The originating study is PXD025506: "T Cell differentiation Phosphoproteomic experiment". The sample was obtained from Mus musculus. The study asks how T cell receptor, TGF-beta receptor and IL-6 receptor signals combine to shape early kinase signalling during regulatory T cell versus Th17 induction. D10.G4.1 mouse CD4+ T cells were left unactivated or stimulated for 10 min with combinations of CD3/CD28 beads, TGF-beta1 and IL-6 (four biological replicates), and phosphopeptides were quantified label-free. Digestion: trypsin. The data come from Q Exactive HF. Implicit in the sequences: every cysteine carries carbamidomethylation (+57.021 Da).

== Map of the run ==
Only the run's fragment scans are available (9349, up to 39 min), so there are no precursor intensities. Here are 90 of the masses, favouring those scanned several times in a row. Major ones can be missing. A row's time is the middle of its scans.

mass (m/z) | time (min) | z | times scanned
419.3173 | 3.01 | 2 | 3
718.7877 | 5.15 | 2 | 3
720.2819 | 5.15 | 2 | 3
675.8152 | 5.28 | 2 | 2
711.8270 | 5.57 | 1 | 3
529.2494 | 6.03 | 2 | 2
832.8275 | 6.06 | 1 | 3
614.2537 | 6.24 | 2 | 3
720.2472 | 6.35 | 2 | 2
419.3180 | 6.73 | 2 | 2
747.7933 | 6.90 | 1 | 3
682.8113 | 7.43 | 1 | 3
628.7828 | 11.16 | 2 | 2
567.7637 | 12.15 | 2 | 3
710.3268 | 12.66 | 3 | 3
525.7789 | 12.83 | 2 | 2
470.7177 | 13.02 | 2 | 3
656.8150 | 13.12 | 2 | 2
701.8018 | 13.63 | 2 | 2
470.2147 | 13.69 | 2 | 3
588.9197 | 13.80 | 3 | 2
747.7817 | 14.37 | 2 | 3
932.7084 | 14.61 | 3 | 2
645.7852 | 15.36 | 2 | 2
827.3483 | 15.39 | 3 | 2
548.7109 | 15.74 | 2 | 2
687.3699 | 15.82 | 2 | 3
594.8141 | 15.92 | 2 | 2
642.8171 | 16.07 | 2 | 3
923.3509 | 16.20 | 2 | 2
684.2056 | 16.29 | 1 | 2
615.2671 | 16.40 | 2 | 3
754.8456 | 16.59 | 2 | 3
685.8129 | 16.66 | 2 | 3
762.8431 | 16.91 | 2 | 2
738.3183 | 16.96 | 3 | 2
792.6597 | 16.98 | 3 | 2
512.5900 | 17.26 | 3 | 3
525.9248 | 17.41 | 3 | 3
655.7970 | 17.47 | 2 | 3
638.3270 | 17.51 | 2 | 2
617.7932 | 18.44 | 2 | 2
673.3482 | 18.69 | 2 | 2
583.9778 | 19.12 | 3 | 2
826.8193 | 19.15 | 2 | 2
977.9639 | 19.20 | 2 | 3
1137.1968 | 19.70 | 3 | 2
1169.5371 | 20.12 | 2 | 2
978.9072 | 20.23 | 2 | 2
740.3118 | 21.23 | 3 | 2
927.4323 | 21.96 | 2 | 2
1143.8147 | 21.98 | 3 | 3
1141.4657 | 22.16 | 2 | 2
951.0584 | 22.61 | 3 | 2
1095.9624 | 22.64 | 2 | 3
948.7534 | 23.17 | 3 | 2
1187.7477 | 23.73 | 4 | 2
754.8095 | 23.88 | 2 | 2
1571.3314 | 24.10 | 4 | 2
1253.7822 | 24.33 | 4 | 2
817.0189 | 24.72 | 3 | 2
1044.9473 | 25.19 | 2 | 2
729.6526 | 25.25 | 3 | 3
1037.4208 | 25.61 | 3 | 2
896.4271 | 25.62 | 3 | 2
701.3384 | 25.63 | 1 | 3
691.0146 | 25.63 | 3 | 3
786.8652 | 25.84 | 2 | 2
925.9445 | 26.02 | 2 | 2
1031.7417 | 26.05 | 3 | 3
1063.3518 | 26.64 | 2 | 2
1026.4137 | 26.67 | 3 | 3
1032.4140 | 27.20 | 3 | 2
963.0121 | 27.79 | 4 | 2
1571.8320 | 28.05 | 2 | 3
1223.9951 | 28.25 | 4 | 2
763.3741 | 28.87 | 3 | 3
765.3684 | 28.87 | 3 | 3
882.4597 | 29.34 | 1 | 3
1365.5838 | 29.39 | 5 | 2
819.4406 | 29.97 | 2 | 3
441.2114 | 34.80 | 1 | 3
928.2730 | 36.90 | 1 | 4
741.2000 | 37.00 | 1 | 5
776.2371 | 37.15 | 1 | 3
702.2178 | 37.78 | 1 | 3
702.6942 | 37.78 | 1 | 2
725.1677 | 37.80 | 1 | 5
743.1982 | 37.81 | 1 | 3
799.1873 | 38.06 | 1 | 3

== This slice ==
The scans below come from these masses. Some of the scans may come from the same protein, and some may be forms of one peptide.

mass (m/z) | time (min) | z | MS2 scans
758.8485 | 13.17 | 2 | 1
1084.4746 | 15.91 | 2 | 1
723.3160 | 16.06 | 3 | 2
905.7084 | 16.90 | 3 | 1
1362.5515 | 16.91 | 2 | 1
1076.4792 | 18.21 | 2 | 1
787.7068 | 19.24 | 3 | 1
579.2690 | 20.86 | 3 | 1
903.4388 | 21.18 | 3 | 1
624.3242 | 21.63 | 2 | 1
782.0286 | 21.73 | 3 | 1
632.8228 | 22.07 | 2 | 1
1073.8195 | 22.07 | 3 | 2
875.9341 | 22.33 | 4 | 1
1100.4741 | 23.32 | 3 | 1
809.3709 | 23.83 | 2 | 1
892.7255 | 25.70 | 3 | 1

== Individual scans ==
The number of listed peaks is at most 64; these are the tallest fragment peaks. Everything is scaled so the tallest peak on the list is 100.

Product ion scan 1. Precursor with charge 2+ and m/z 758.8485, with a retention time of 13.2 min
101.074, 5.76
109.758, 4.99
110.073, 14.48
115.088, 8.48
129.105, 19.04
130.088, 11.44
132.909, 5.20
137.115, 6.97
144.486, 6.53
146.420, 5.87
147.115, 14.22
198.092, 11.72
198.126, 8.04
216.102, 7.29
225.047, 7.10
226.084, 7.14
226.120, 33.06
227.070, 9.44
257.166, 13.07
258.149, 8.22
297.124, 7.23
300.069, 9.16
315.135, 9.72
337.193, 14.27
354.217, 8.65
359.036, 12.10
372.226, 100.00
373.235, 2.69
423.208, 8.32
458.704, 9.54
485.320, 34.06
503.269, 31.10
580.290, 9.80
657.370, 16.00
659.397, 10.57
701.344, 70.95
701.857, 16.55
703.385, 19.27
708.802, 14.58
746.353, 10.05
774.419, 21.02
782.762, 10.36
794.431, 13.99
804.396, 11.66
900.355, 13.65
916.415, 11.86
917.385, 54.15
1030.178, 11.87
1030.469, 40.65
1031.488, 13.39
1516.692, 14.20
Assigned peaks:
y1: 147.115
y3: 372.226
y4: 485.320
y6: 657.370
y7: 794.431
b3: 315.135
y1-H2O: 129.105
y1-NH3: 130.088
y2-H2O: 257.166
y2-NH3: 258.149
y3-H2O: 354.217
b2-H2O: 226.084
b2-NH3: 227.070
b3-H2O: 297.124
a1: 101.074
a2: 216.102
int LHGD: 423.208
imm(H): 110.073
Call: QDAQS[Phospho]LHGDIPQK (90%)

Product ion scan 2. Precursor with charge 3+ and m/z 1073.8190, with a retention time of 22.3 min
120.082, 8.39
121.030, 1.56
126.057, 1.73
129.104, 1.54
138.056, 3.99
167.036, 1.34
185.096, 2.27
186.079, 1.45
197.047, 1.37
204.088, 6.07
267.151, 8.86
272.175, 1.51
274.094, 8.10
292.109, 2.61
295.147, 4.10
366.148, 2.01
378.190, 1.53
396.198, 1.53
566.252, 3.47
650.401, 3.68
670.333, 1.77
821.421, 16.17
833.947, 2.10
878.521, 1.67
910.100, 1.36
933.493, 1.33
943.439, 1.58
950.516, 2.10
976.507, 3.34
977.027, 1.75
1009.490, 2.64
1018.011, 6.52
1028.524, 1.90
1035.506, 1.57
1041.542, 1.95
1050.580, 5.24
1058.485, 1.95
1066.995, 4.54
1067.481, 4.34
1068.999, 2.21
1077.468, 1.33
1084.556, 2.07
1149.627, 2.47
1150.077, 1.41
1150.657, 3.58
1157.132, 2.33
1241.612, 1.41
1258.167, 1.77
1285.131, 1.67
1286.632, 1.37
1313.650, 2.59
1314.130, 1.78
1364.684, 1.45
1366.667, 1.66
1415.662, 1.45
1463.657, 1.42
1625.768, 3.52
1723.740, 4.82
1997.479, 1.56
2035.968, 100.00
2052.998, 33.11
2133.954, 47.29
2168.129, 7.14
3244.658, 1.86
Assigned peaks:
y8: 821.421
y10: 1050.580
y11: 1149.627
y19²⁺: 976.507
y21: 2168.129
y21²⁺: 1084.556
b2: 295.147
b3: 396.198
y1-H2O: 129.104
y24-NH3²⁺: 1241.612
b3-H2O: 378.190
a2: 267.151
imm(F): 120.082
Call: FFTTGS[Phospho]DSESESSLSGEELVTKPVSGNYGK (25%) / FFTTGSDS[Phospho]ESESSLSGEELVTKPVSGNYGK (15%) / FFTT[Phospho]GSDSESESSLSGEELVTKPVSGNYGK (10%)

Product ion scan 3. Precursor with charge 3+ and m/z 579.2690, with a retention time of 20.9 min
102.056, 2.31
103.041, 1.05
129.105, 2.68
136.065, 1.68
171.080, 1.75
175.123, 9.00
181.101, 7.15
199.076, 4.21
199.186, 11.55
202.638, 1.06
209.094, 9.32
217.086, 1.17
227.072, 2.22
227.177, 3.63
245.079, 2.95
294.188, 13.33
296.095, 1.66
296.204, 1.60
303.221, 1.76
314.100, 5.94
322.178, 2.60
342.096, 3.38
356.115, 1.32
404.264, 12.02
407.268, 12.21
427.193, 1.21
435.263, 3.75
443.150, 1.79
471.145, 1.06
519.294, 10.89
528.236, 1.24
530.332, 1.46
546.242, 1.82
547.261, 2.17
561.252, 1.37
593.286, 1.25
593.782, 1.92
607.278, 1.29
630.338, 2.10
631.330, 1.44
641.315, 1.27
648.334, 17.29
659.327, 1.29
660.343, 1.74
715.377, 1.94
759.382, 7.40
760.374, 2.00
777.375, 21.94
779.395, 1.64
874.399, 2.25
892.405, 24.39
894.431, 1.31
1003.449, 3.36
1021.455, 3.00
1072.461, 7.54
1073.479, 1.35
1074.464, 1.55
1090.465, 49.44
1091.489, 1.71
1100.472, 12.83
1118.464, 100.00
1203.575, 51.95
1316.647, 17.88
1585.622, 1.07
Assigned peaks:
y1: 175.123
y2: 303.221
y3: 404.264
y3²⁺: 202.638
y4: 519.294
y5: 648.334
y6: 777.375
y7: 892.405
y8: 1021.455
b2: 209.094
b3: 322.178
b4: 435.263
y6-H2O: 759.382
y7-H2O: 874.399
y8-H2O: 1003.449
y9-H3PO4: 1090.465
y10-H3PO4: 1203.575
y11-H3PO4: 1316.647
y12-H3PO4²⁺: 715.377
b5-H2O: 530.332
a2: 181.101
a3: 294.188
a4: 407.268
imm(E): 102.056
Call: [Gln->pyro-Glu]-QPLLLS[Phospho]EDEEDTKR (99%)

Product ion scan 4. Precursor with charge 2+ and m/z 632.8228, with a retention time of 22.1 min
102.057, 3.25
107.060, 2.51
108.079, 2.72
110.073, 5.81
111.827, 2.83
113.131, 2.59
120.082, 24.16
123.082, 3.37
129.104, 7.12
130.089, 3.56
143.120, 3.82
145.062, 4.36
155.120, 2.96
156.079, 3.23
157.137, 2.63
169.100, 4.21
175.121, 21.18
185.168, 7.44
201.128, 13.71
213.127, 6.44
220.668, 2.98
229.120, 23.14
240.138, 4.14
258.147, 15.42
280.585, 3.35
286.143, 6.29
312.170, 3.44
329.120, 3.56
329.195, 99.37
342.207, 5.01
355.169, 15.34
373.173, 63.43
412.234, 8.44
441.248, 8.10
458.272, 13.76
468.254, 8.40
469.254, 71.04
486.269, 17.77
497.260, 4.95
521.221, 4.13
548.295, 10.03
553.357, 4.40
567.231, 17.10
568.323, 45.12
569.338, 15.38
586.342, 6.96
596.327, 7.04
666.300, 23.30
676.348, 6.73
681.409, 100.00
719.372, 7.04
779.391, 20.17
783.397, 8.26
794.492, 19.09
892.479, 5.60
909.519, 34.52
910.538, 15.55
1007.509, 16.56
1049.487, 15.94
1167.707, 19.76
Assigned peaks:
y1: 175.121
y3: 329.195
y5: 567.231
y6: 666.300
y7: 779.391
y8: 892.479
y9: 1007.509
b2: 145.062
b3: 258.147
b4: 373.173
b5: 486.269
y3-NH3: 312.170
y4-H3PO4: 412.234
y5-H3PO4: 469.254
y6-H3PO4: 568.323
y7-H3PO4: 681.409
y8-H3PO4: 794.492
y9-H3PO4: 909.519
b3-H2O: 240.138
b4-H2O: 355.169
b5-H2O: 468.254
int ID: 229.120
int GID: 286.143
int IDI: 342.207
Call: SGIDILVGT[Phospho]PGR (99%)

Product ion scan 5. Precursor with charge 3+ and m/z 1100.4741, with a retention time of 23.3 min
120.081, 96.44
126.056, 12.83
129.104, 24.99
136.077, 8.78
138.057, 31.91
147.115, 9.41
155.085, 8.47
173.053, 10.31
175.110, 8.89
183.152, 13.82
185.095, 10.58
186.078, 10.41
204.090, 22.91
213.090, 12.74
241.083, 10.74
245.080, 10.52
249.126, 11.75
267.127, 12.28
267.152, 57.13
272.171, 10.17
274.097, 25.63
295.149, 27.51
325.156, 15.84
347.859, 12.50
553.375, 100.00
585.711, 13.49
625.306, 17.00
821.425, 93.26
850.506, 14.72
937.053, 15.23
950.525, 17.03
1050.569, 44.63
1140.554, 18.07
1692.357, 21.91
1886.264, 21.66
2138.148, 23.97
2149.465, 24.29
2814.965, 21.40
Assigned peaks: no ion series assigned
Call: no peptide assigned

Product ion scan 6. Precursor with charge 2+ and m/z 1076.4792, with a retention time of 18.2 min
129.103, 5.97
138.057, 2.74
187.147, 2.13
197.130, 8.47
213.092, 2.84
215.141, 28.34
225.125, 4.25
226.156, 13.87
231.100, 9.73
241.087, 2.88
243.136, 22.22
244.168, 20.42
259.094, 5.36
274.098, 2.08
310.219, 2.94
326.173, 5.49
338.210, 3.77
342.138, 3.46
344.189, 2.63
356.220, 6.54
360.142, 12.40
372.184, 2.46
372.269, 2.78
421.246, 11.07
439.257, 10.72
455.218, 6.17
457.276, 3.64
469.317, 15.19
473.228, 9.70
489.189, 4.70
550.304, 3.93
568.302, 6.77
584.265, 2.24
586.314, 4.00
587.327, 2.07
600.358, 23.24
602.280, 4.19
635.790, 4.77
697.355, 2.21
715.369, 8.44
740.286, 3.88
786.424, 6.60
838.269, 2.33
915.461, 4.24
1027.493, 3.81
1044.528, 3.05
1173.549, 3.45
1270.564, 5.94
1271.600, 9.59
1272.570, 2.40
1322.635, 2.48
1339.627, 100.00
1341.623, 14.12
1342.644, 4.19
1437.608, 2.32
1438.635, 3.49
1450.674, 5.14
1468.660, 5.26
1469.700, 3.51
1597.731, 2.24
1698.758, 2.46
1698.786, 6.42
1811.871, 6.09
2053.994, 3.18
Assigned peaks:
y2: 244.168
y4: 469.317
y5: 600.358
y7: 786.424
y8: 915.461
y10: 1173.549
y12: 1437.608
b2: 243.136
b3: 356.220
b5: 586.314
y1-H2O: 129.103
y2-H2O: 226.156
y12-H3PO4: 1339.627
y13-H3PO4: 1468.660
y14-H3PO4: 1597.731
y15-H3PO4: 1698.758
b2-H2O: 225.125
b3-H2O: 338.210
b4-H2O: 439.257
b5-H2O: 568.302
a2: 215.141
precursor-H3PO4²⁺: 1027.493
int TE: 231.100
int EE: 259.094
int TEE: 360.142
int ITEE: 473.228
Call: EIITEEPS[Phospho]EEEADMPKPK (99%)

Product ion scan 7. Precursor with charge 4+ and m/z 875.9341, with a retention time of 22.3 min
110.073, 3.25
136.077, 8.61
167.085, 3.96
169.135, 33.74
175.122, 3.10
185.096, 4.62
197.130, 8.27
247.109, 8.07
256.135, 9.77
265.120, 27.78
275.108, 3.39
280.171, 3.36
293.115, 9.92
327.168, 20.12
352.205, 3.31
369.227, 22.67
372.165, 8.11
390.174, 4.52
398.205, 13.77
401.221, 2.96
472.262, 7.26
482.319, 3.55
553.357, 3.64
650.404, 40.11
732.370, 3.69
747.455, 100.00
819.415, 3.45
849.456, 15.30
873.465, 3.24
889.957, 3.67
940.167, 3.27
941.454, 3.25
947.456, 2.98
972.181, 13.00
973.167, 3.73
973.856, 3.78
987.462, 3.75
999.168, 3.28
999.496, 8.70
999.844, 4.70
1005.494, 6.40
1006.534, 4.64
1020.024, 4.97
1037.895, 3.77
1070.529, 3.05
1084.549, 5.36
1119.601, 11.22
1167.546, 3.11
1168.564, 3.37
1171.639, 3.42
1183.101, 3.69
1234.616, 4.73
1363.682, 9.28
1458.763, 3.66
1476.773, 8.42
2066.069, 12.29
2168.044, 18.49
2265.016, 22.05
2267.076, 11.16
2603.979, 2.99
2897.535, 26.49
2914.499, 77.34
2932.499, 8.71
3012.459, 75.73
Assigned peaks:
y1: 175.122
y3: 369.227
y4: 482.319
y5: 553.357
y6: 650.404
y7: 747.455
y10: 1119.601
y11: 1234.616
y18: 2066.069
y26: 3012.459
b2: 293.115
b3: 390.174
b19: 2267.076
y3-NH3: 352.205
y26-H3PO4: 2914.499
b2-H2O: 275.108
a2: 265.120
int PV-CO: 169.135
int PV: 197.130
imm(H): 110.073
imm(Y): 136.077
Call: EYPVPSLPTRQS[Phospho]PLQNHLEDNEEPPALPPR (50%) / EYPVPS[Phospho]LPTRQSPLQNHLEDNEEPPALPPR (35%)

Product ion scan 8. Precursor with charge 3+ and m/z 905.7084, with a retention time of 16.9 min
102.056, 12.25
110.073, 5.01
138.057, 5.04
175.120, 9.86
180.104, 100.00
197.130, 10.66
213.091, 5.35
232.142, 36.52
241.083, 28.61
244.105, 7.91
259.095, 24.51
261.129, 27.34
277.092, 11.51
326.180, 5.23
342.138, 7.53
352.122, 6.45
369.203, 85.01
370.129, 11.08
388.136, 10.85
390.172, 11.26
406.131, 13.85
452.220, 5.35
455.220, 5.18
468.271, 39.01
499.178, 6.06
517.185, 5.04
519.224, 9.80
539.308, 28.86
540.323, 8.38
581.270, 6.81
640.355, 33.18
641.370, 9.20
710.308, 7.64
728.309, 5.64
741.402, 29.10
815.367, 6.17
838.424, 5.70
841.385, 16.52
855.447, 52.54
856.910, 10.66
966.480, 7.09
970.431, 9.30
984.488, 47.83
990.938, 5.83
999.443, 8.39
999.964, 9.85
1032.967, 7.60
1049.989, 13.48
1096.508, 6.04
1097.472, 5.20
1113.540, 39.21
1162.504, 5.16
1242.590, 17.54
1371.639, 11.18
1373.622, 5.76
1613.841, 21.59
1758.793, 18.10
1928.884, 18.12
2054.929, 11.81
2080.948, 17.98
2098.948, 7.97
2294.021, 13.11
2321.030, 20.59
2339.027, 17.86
Assigned peaks:
y1: 175.120
y2: 232.142
y3: 369.203
y4: 468.271
y5: 539.308
y6: 640.355
y7: 741.402
y8: 855.447
y9: 984.488
y10: 1113.540
y11: 1242.590
y12: 1371.639
y14²⁺: 815.367
y17: 1928.884
b2: 261.129
b3: 390.172
b4: 519.224
y8-NH3: 838.424
y9-H2O: 966.480
y10-NH3: 1096.508
y18-H3PO4²⁺: 999.443
y19-H3PO4: 2098.948
y19-H3PO4²⁺: 1049.989
b2-CH4SO: 197.130
b4-CH4SO: 455.220
int EE-H2O: 241.083
int EE: 259.095
int EEE-H2O: 370.129
int EEE: 388.136
int M[Oxidation]EE: 406.131
int EEEE: 517.185
imm(E): 102.056
imm(H): 110.073
Call: IM[Oxidation]EETS[Phospho]GIEEEEEEENTTAVHGR (95%)

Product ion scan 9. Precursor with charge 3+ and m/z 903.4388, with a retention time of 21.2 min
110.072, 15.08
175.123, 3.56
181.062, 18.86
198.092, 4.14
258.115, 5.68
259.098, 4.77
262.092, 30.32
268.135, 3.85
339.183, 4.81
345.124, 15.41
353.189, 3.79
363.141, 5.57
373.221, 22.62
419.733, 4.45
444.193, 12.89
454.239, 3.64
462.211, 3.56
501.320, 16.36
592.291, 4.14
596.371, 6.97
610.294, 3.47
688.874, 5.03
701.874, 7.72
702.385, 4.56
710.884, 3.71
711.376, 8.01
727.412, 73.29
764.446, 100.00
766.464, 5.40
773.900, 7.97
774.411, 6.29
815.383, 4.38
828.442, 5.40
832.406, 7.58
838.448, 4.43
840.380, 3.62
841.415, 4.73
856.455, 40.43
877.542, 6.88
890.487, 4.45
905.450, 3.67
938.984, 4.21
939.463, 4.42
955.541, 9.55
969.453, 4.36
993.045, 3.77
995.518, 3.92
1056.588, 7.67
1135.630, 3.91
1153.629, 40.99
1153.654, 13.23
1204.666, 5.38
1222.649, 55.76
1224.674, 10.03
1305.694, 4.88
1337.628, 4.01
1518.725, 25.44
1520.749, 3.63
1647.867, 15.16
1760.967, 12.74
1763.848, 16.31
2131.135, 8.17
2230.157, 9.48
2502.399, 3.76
Assigned peaks:
y1: 175.123
y3: 373.221
y4: 501.320
y6: 727.412
y7: 856.455
y8: 955.541
y9: 1056.588
y10: 1153.629
y13: 1518.725
y16: 1763.848
y18²⁺: 995.518
b2: 262.092
b3: 363.141
b4: 462.211
b7: 832.406
y7-H2O: 838.448
y7-H2O²⁺: 419.733
y10-H2O: 1135.630
y11-H3PO4: 1222.649
y13-H3PO4²⁺: 710.884
b3-H2O: 345.124
b4-H2O: 444.193
b7-NH3: 815.383
Call: NM[Oxidation]TVEQLLTGSPTS[Phospho]PTVEPEKPTR (85%)

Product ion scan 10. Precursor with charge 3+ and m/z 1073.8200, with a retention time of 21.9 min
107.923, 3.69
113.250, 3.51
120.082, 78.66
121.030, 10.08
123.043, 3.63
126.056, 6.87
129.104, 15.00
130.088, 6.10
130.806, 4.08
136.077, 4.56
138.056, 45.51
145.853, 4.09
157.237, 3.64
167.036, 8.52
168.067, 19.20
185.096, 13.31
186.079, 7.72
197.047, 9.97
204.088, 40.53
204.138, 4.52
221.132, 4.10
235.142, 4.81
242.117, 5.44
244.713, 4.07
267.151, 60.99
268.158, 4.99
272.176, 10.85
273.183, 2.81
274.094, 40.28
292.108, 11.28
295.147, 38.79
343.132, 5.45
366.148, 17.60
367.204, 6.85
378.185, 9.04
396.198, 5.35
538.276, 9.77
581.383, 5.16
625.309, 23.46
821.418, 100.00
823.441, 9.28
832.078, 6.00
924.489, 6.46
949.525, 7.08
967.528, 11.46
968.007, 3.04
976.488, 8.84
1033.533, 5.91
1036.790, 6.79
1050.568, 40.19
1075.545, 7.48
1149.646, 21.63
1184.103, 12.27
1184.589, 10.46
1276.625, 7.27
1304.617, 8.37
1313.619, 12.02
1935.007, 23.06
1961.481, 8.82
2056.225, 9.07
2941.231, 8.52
Assigned peaks:
y2: 204.138
y3: 367.204
y5: 538.276
y6: 625.309
y8: 821.418
y9: 949.525
y10: 1050.568
y11: 1149.646
b2: 295.147
b3: 396.198
y1-H2O: 129.104
y1-NH3: 130.088
y10-NH3: 1033.533
y21-H3PO4²⁺: 1075.545
b3-H2O: 378.185
a2: 267.151
imm(F): 120.082
imm(Y): 136.077
Call: FFTTGSDSESESSLS[Phospho]GEELVTKPVSGNYGK (50%) / FFTTGSDSESESS[Phospho]LSGEELVTKPVSGNYGK (20%) / FFTTGSDSESES[Phospho]SLSGEELVTKPVSGNYGK (15%)

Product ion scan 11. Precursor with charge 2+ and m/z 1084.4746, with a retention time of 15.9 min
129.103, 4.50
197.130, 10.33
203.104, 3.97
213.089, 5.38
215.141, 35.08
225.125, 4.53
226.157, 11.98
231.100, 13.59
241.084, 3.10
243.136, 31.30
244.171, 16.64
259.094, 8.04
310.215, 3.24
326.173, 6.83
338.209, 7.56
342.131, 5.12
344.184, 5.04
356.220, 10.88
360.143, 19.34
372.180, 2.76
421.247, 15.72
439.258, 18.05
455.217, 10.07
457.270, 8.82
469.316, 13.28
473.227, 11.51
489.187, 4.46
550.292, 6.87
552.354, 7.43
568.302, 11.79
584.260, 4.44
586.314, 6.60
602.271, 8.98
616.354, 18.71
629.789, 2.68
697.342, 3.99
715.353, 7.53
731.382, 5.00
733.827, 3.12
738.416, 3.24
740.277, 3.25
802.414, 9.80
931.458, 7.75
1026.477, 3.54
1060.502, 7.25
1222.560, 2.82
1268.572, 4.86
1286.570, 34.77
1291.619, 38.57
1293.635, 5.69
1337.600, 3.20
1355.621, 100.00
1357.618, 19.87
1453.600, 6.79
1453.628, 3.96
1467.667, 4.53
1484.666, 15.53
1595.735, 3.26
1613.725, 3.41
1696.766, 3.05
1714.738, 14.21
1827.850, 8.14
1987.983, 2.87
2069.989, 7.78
Against scan 6, this peptide measures about 15.99 Da heavier. Recurring here: that scan's b2, b3, b5, y2 and y4. Shifted by that mass: that scan's y5 to 616.354, y7 to 802.414, y8 to 931.458, y12 to 1453.600.
Assigned peaks:
y2: 244.171
y4: 469.316
y5: 616.354
y6: 731.382
y7: 802.414
y8: 931.458
y9: 1060.502
y12: 1453.600
b2: 243.136
b3: 356.220
b4: 457.270
b5: 586.314
b6: 715.353
y1-H2O: 129.103
y2-H2O: 226.157
y5-CH4SO: 552.354
y7-CH4SO: 738.416
y11-H3PO4²⁺: 629.789
y12-H3PO4: 1355.621
y13-H3PO4: 1484.666
y14-H3PO4: 1613.725
y15-H3PO4: 1714.738
y16-H3PO4: 1827.850
b2-H2O: 225.125
b3-H2O: 338.209
b4-H2O: 439.258
b5-H2O: 568.302
b6-H2O: 697.342
b11-H3PO4: 1268.572
a2: 215.141
int TE-CO: 203.104
int TE-H2O: 213.089
int TE: 231.100
int EE-H2O: 241.084
int EE: 259.094
int ITE-H2O: 326.173
int TEE-H2O: 342.131
int ITE: 344.184
int TEE: 360.143
int ITEE: 473.227
Call: EIITEEPS[Phospho]EEEADM[Oxidation]PKPK (99%)

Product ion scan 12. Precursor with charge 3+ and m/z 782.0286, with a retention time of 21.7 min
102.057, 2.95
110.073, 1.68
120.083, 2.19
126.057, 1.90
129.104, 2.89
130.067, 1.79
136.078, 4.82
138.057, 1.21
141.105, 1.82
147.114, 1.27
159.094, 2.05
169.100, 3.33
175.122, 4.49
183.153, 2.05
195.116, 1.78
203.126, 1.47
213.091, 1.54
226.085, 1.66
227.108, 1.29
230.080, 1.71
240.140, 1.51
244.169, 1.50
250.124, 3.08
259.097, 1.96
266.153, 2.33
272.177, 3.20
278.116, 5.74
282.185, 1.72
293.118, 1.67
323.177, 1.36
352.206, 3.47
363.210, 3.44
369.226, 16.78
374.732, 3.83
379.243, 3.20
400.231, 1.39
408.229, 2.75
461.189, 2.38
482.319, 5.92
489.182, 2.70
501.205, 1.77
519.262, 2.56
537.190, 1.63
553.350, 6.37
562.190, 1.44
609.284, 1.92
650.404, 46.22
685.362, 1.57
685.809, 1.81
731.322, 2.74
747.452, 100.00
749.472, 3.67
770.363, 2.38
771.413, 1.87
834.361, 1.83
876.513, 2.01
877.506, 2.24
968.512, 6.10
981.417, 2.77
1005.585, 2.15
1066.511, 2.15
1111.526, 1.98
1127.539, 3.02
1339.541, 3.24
Assigned peaks:
y1: 175.122
y2: 272.177
y3: 369.226
y4: 482.319
y5: 553.350
y6: 650.404
y7: 747.452
y8: 876.513
b4: 489.182
b8: 981.417
b11: 1339.541
y3-NH3: 352.206
y11-NH3²⁺: 609.284
b3-H3PO4: 278.116
b5-H3PO4: 519.262
b7-H3PO4: 770.363
b10-H3PO4: 1127.539
b12-H3PO4²⁺: 685.809
int PA-CO: 141.105
int PA: 169.100
int DN: 230.080
int PPA: 266.153
int PAL: 282.185
imm(E): 102.057
imm(H): 110.073
Call: [Gln->pyro-Glu]-QS[Phospho]PLQNHLEDNEEPPALPPR (99%)

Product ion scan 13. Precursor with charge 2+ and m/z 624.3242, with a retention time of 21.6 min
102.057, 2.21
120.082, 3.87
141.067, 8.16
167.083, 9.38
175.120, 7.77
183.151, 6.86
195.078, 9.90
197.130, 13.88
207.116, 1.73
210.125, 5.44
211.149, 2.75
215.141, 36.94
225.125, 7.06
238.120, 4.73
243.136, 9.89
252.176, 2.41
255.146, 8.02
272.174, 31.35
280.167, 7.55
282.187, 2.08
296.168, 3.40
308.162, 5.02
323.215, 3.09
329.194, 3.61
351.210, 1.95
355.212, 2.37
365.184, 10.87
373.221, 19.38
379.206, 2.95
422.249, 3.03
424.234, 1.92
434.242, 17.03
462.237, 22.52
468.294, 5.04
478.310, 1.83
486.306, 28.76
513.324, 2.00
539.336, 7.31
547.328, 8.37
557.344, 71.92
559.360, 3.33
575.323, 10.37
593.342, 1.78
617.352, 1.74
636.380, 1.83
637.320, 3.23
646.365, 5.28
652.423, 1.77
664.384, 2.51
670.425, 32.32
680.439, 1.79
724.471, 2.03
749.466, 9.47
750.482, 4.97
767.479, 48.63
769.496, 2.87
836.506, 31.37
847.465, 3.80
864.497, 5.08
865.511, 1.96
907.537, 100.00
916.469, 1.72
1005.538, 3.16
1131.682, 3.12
Assigned peaks:
y1: 175.120
y2: 272.174
y3: 373.221
y4: 486.306
y5: 557.344
y6: 670.425
y7: 767.479
b2: 243.136
y2-NH3: 255.146
y3-H2O: 355.212
y4-H2O: 468.294
y5-H2O: 539.336
y6-H2O: 652.423
y7-H2O: 749.466
y8-H3PO4: 836.506
y8-H2O: 916.469
y9-H3PO4: 907.537
b2-H2O: 225.125
a1: 102.057
a2: 215.141
Call: ELAS[Phospho]PLALTPR (99%)

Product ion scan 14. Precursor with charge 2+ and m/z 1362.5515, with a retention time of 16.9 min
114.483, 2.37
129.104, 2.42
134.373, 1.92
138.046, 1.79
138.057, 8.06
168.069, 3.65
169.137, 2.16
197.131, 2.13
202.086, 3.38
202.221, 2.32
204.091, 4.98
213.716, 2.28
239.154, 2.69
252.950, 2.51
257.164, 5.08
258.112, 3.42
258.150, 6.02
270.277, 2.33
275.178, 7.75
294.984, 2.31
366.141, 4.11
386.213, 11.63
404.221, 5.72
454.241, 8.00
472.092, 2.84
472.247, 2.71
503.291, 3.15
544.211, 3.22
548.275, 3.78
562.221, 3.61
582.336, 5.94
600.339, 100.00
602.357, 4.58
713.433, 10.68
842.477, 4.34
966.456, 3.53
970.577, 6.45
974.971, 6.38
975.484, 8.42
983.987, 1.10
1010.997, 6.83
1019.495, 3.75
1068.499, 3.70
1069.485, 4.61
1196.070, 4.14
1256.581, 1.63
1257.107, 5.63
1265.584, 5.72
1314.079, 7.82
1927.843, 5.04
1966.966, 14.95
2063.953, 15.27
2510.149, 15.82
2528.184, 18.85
Assigned peaks:
y2: 275.178
y3: 404.221
y4: 503.291
y6: 713.433
y7: 842.477
y8: 970.577
b2: 202.086
b6: 562.221
y1-H2O: 129.104
y2-H2O: 257.164
y2-NH3: 258.150
y3-H2O: 386.213
y5-H2O: 582.336
y19-H3PO4²⁺: 1068.499
b6-H2O: 544.211
int PVEQ: 454.241
Call: SNSSDAPGEES[Phospho]SS[Phospho]ETEKEIPVEQK (20%) / SNSSDAPGEESS[Phospho]S[Phospho]ETEKEIPVEQK (20%) / SNSSDAPGEES[Phospho]S[Phospho]SETEKEIPVEQK (15%) / SNSSDAPGEESSS[Phospho]ET[Phospho]EKEIPVEQK (10%)

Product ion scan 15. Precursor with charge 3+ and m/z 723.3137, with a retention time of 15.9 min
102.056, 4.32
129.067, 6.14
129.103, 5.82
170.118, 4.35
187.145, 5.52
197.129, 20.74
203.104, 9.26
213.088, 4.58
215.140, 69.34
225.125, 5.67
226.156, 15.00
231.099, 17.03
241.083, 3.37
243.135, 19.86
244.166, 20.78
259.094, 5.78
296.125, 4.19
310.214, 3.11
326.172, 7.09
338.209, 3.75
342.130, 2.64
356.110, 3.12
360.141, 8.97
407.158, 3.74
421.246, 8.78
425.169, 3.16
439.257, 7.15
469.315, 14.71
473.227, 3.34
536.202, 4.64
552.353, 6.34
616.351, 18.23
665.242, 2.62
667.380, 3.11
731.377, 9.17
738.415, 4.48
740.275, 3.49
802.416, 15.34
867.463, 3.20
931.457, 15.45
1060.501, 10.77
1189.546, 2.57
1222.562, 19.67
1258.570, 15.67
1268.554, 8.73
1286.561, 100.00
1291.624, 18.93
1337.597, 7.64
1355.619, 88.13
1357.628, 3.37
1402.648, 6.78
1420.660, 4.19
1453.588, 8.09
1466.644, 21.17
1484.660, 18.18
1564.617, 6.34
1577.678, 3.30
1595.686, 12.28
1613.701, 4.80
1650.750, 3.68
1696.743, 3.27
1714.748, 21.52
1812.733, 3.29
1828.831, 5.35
Same neutral mass as scan 11, in a different charge state and at about the same time. The peaks in common include scan 11's y2, y4, y5, y6, y7, y8, y9 and y12.
Assigned peaks:
y2: 244.166
y4: 469.315
y5: 616.351
y6: 731.377
y7: 802.416
y8: 931.457
y9: 1060.501
y10: 1189.546
y12: 1453.588
y15: 1812.733
b2: 243.135
y1-H2O: 129.103
y2-H2O: 226.156
y5-CH4SO: 552.353
y6-CH4SO: 667.380
y7-CH4SO: 738.415
y8-CH4SO: 867.463
y11-H3PO4: 1258.570
y12-H3PO4: 1355.619
y13-H3PO4: 1484.660
y13-H2O: 1564.617
y14-H3PO4: 1613.701
y15-H3PO4: 1714.748
b2-H2O: 225.125
b3-H2O: 338.209
b4-H2O: 439.257
b11-H3PO4: 1268.554
a1: 102.056
a2: 215.140
int TE-CO: 203.104
int TE-H2O: 213.088
int TE: 231.099
int EE-H2O: 241.083
int EE: 259.094
int TEE-H2O: 342.130
int TEE: 360.141
int ITEE: 473.227
Call: EIITEEPS[Phospho]EEEADM[Oxidation]PKPK (90%)

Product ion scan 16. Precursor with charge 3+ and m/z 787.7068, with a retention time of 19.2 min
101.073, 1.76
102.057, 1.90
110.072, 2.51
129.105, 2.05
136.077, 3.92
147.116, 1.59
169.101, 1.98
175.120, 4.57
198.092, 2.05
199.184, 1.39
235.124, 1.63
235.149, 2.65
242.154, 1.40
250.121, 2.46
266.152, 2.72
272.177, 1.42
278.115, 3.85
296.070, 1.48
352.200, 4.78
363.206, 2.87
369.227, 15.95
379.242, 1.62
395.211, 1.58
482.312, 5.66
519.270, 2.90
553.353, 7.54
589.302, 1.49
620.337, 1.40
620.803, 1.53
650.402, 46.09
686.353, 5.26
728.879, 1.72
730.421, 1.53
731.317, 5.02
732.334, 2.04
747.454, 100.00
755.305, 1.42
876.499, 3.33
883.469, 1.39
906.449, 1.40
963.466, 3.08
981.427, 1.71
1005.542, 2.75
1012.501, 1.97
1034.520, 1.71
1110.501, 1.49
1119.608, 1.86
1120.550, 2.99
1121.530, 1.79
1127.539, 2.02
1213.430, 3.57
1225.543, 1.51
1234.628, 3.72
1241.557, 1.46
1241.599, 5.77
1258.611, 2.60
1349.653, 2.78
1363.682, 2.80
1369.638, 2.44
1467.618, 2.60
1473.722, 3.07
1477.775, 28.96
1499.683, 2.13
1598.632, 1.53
Relative to scan 12, the neutral mass is about 17.03 Da heavier. Recurring here: scan 12's y1, y2, y3, y4, y5, y6, y7 and y8.
Assigned peaks:
y1: 175.120
y2: 272.177
y3: 369.227
y4: 482.312
y5: 553.353
y6: 650.402
y7: 747.454
y8: 876.499
y9: 1005.542
y11: 1234.628
b2: 296.070
y3-NH3: 352.200
y7-NH3: 730.421
b2-H3PO4: 198.092
b8-NH3: 981.427
a1: 101.073
int PPA: 266.152
imm(E): 102.057
imm(H): 110.072
Call: QS[Phospho]PLQNHLEDNEEPPALPPR (90%)

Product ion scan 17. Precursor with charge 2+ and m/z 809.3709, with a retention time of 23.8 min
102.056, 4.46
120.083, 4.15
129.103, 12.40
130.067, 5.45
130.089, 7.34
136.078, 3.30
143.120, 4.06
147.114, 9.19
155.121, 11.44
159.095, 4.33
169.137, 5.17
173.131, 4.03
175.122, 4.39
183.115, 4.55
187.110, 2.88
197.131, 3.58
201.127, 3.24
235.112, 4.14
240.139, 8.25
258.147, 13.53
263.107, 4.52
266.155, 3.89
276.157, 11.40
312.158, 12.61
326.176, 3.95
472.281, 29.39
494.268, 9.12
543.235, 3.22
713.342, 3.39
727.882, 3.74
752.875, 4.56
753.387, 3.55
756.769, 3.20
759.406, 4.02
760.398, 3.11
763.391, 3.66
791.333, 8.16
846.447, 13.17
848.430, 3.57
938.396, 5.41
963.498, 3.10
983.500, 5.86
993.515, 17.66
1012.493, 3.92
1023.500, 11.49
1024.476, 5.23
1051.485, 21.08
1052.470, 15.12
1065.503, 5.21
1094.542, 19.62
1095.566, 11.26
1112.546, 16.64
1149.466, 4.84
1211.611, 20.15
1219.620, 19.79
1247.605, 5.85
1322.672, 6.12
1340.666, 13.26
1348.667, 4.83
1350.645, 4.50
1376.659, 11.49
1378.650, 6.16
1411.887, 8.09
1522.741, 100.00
Assigned peaks:
y1: 175.122
y6: 759.406
y7: 846.447
y8: 993.515
b3-H3PO4: 240.139
a2: 143.120
precursor-H3PO4²⁺: 760.398
imm(E): 102.056
imm(F): 120.083
imm(W): 159.095
Call: AVS[Phospho]WTFSEENVIR (45%) / AVSWT[Phospho]FSEENVIR (40%)

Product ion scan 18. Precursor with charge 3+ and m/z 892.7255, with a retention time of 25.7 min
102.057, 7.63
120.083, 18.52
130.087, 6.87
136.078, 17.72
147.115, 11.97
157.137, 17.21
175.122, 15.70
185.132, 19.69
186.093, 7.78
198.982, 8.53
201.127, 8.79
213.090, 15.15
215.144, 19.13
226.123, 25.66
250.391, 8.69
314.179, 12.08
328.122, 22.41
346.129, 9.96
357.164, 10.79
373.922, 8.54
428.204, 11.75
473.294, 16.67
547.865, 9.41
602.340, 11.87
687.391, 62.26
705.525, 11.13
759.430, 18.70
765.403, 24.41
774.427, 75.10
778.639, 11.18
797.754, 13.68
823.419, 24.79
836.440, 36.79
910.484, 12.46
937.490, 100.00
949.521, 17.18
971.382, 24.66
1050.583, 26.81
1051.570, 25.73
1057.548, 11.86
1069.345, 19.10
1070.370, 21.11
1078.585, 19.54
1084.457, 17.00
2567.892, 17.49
Assigned peaks:
y1: 147.115
y6: 687.391
y7: 774.427
y8: 937.490
y9: 1050.583
b9: 1069.345
y1-NH3: 130.087
b9-H3PO4: 971.382
b10-H3PO4: 1084.457
a2: 215.144
int ETD: 346.129
int PQM: 357.164
imm(E): 102.057
imm(Y): 136.078
Call: LENEGS[Phospho]DEDIETDVLYSPQMALK (90%)

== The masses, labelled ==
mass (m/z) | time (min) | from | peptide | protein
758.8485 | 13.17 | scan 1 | QDAQS[Phospho]LHGDIPQK | Ddx21
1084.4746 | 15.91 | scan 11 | EIITEEPS[Phospho]EEEADM[Oxidation]PKPK | Ddx21
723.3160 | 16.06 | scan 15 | EIITEEPS[Phospho]EEEADM[Oxidation]PKPK | Ddx21
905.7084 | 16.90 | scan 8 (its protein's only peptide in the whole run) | IM[Oxidation]EETS[Phospho]GIEEEEEEENTTAVHGR | Baz2a (rests on one peptide)
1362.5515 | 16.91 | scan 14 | SNSSDAPGEES[Phospho]SS[Phospho]ETEKEIPVEQK (only a guess) | Ddx21, if the peptide is right
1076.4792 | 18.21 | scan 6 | EIITEEPS[Phospho]EEEADMPKPK | Ddx21
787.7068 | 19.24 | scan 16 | QS[Phospho]PLQNHLEDNEEPPALPPR | Hcls1
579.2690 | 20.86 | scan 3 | [Gln->pyro-Glu]-QPLLLS[Phospho]EDEEDTKR | Eif3c
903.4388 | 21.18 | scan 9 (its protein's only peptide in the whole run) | NM[Oxidation]TVEQLLTGSPTS[Phospho]PTVEPEKPTR | Ube2o (rests on one peptide)
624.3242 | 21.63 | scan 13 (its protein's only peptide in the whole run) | ELAS[Phospho]PLALTPR | Nup210 (rests on one peptide)
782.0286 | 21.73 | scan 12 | [Gln->pyro-Glu]-QS[Phospho]PLQNHLEDNEEPPALPPR | Hcls1
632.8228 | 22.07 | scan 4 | SGIDILVGT[Phospho]PGR | Ddx21
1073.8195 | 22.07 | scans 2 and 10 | FFTTGSDSESESSLS[Phospho]GEELVTKPVSGNYGK (site uncertain) | Eif3c
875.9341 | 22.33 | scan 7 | EYPVPSLPTRQS[Phospho]PLQNHLEDNEEPPALPPR (site uncertain) | Hcls1
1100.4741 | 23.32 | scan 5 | unknown | -
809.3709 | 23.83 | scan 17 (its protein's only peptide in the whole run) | AVS[Phospho]WTFSEENVIR (site uncertain) | Tmx2 (rests on one peptide)
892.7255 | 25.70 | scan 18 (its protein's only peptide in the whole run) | LENEGS[Phospho]DEDIETDVLYSPQMALK | Oga (rests on one peptide)

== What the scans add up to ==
- Scans 1, 4, 6, 11 and 15: 3 peptides of Nucleolar RNA helicase 2 (Ddx21, Q9JIK5). These scans cover residues 111-128, 379-390 and 534-546 of its 851 residues. Scan 14 may belong here too.
- Scans 3 and 10: 2 peptides of Eukaryotic translation initiation factor 3 subunit C (Eif3c, Q8R1B4). These scans cover residues 4-47 of its 911 residues. Scan 2 may belong here too.
- Scans 7, 12 and 16: 2 peptides of Hematopoietic lineage cell-specific protein (Hcls1, P49710). These scans cover residues 322-351 of its 486 residues.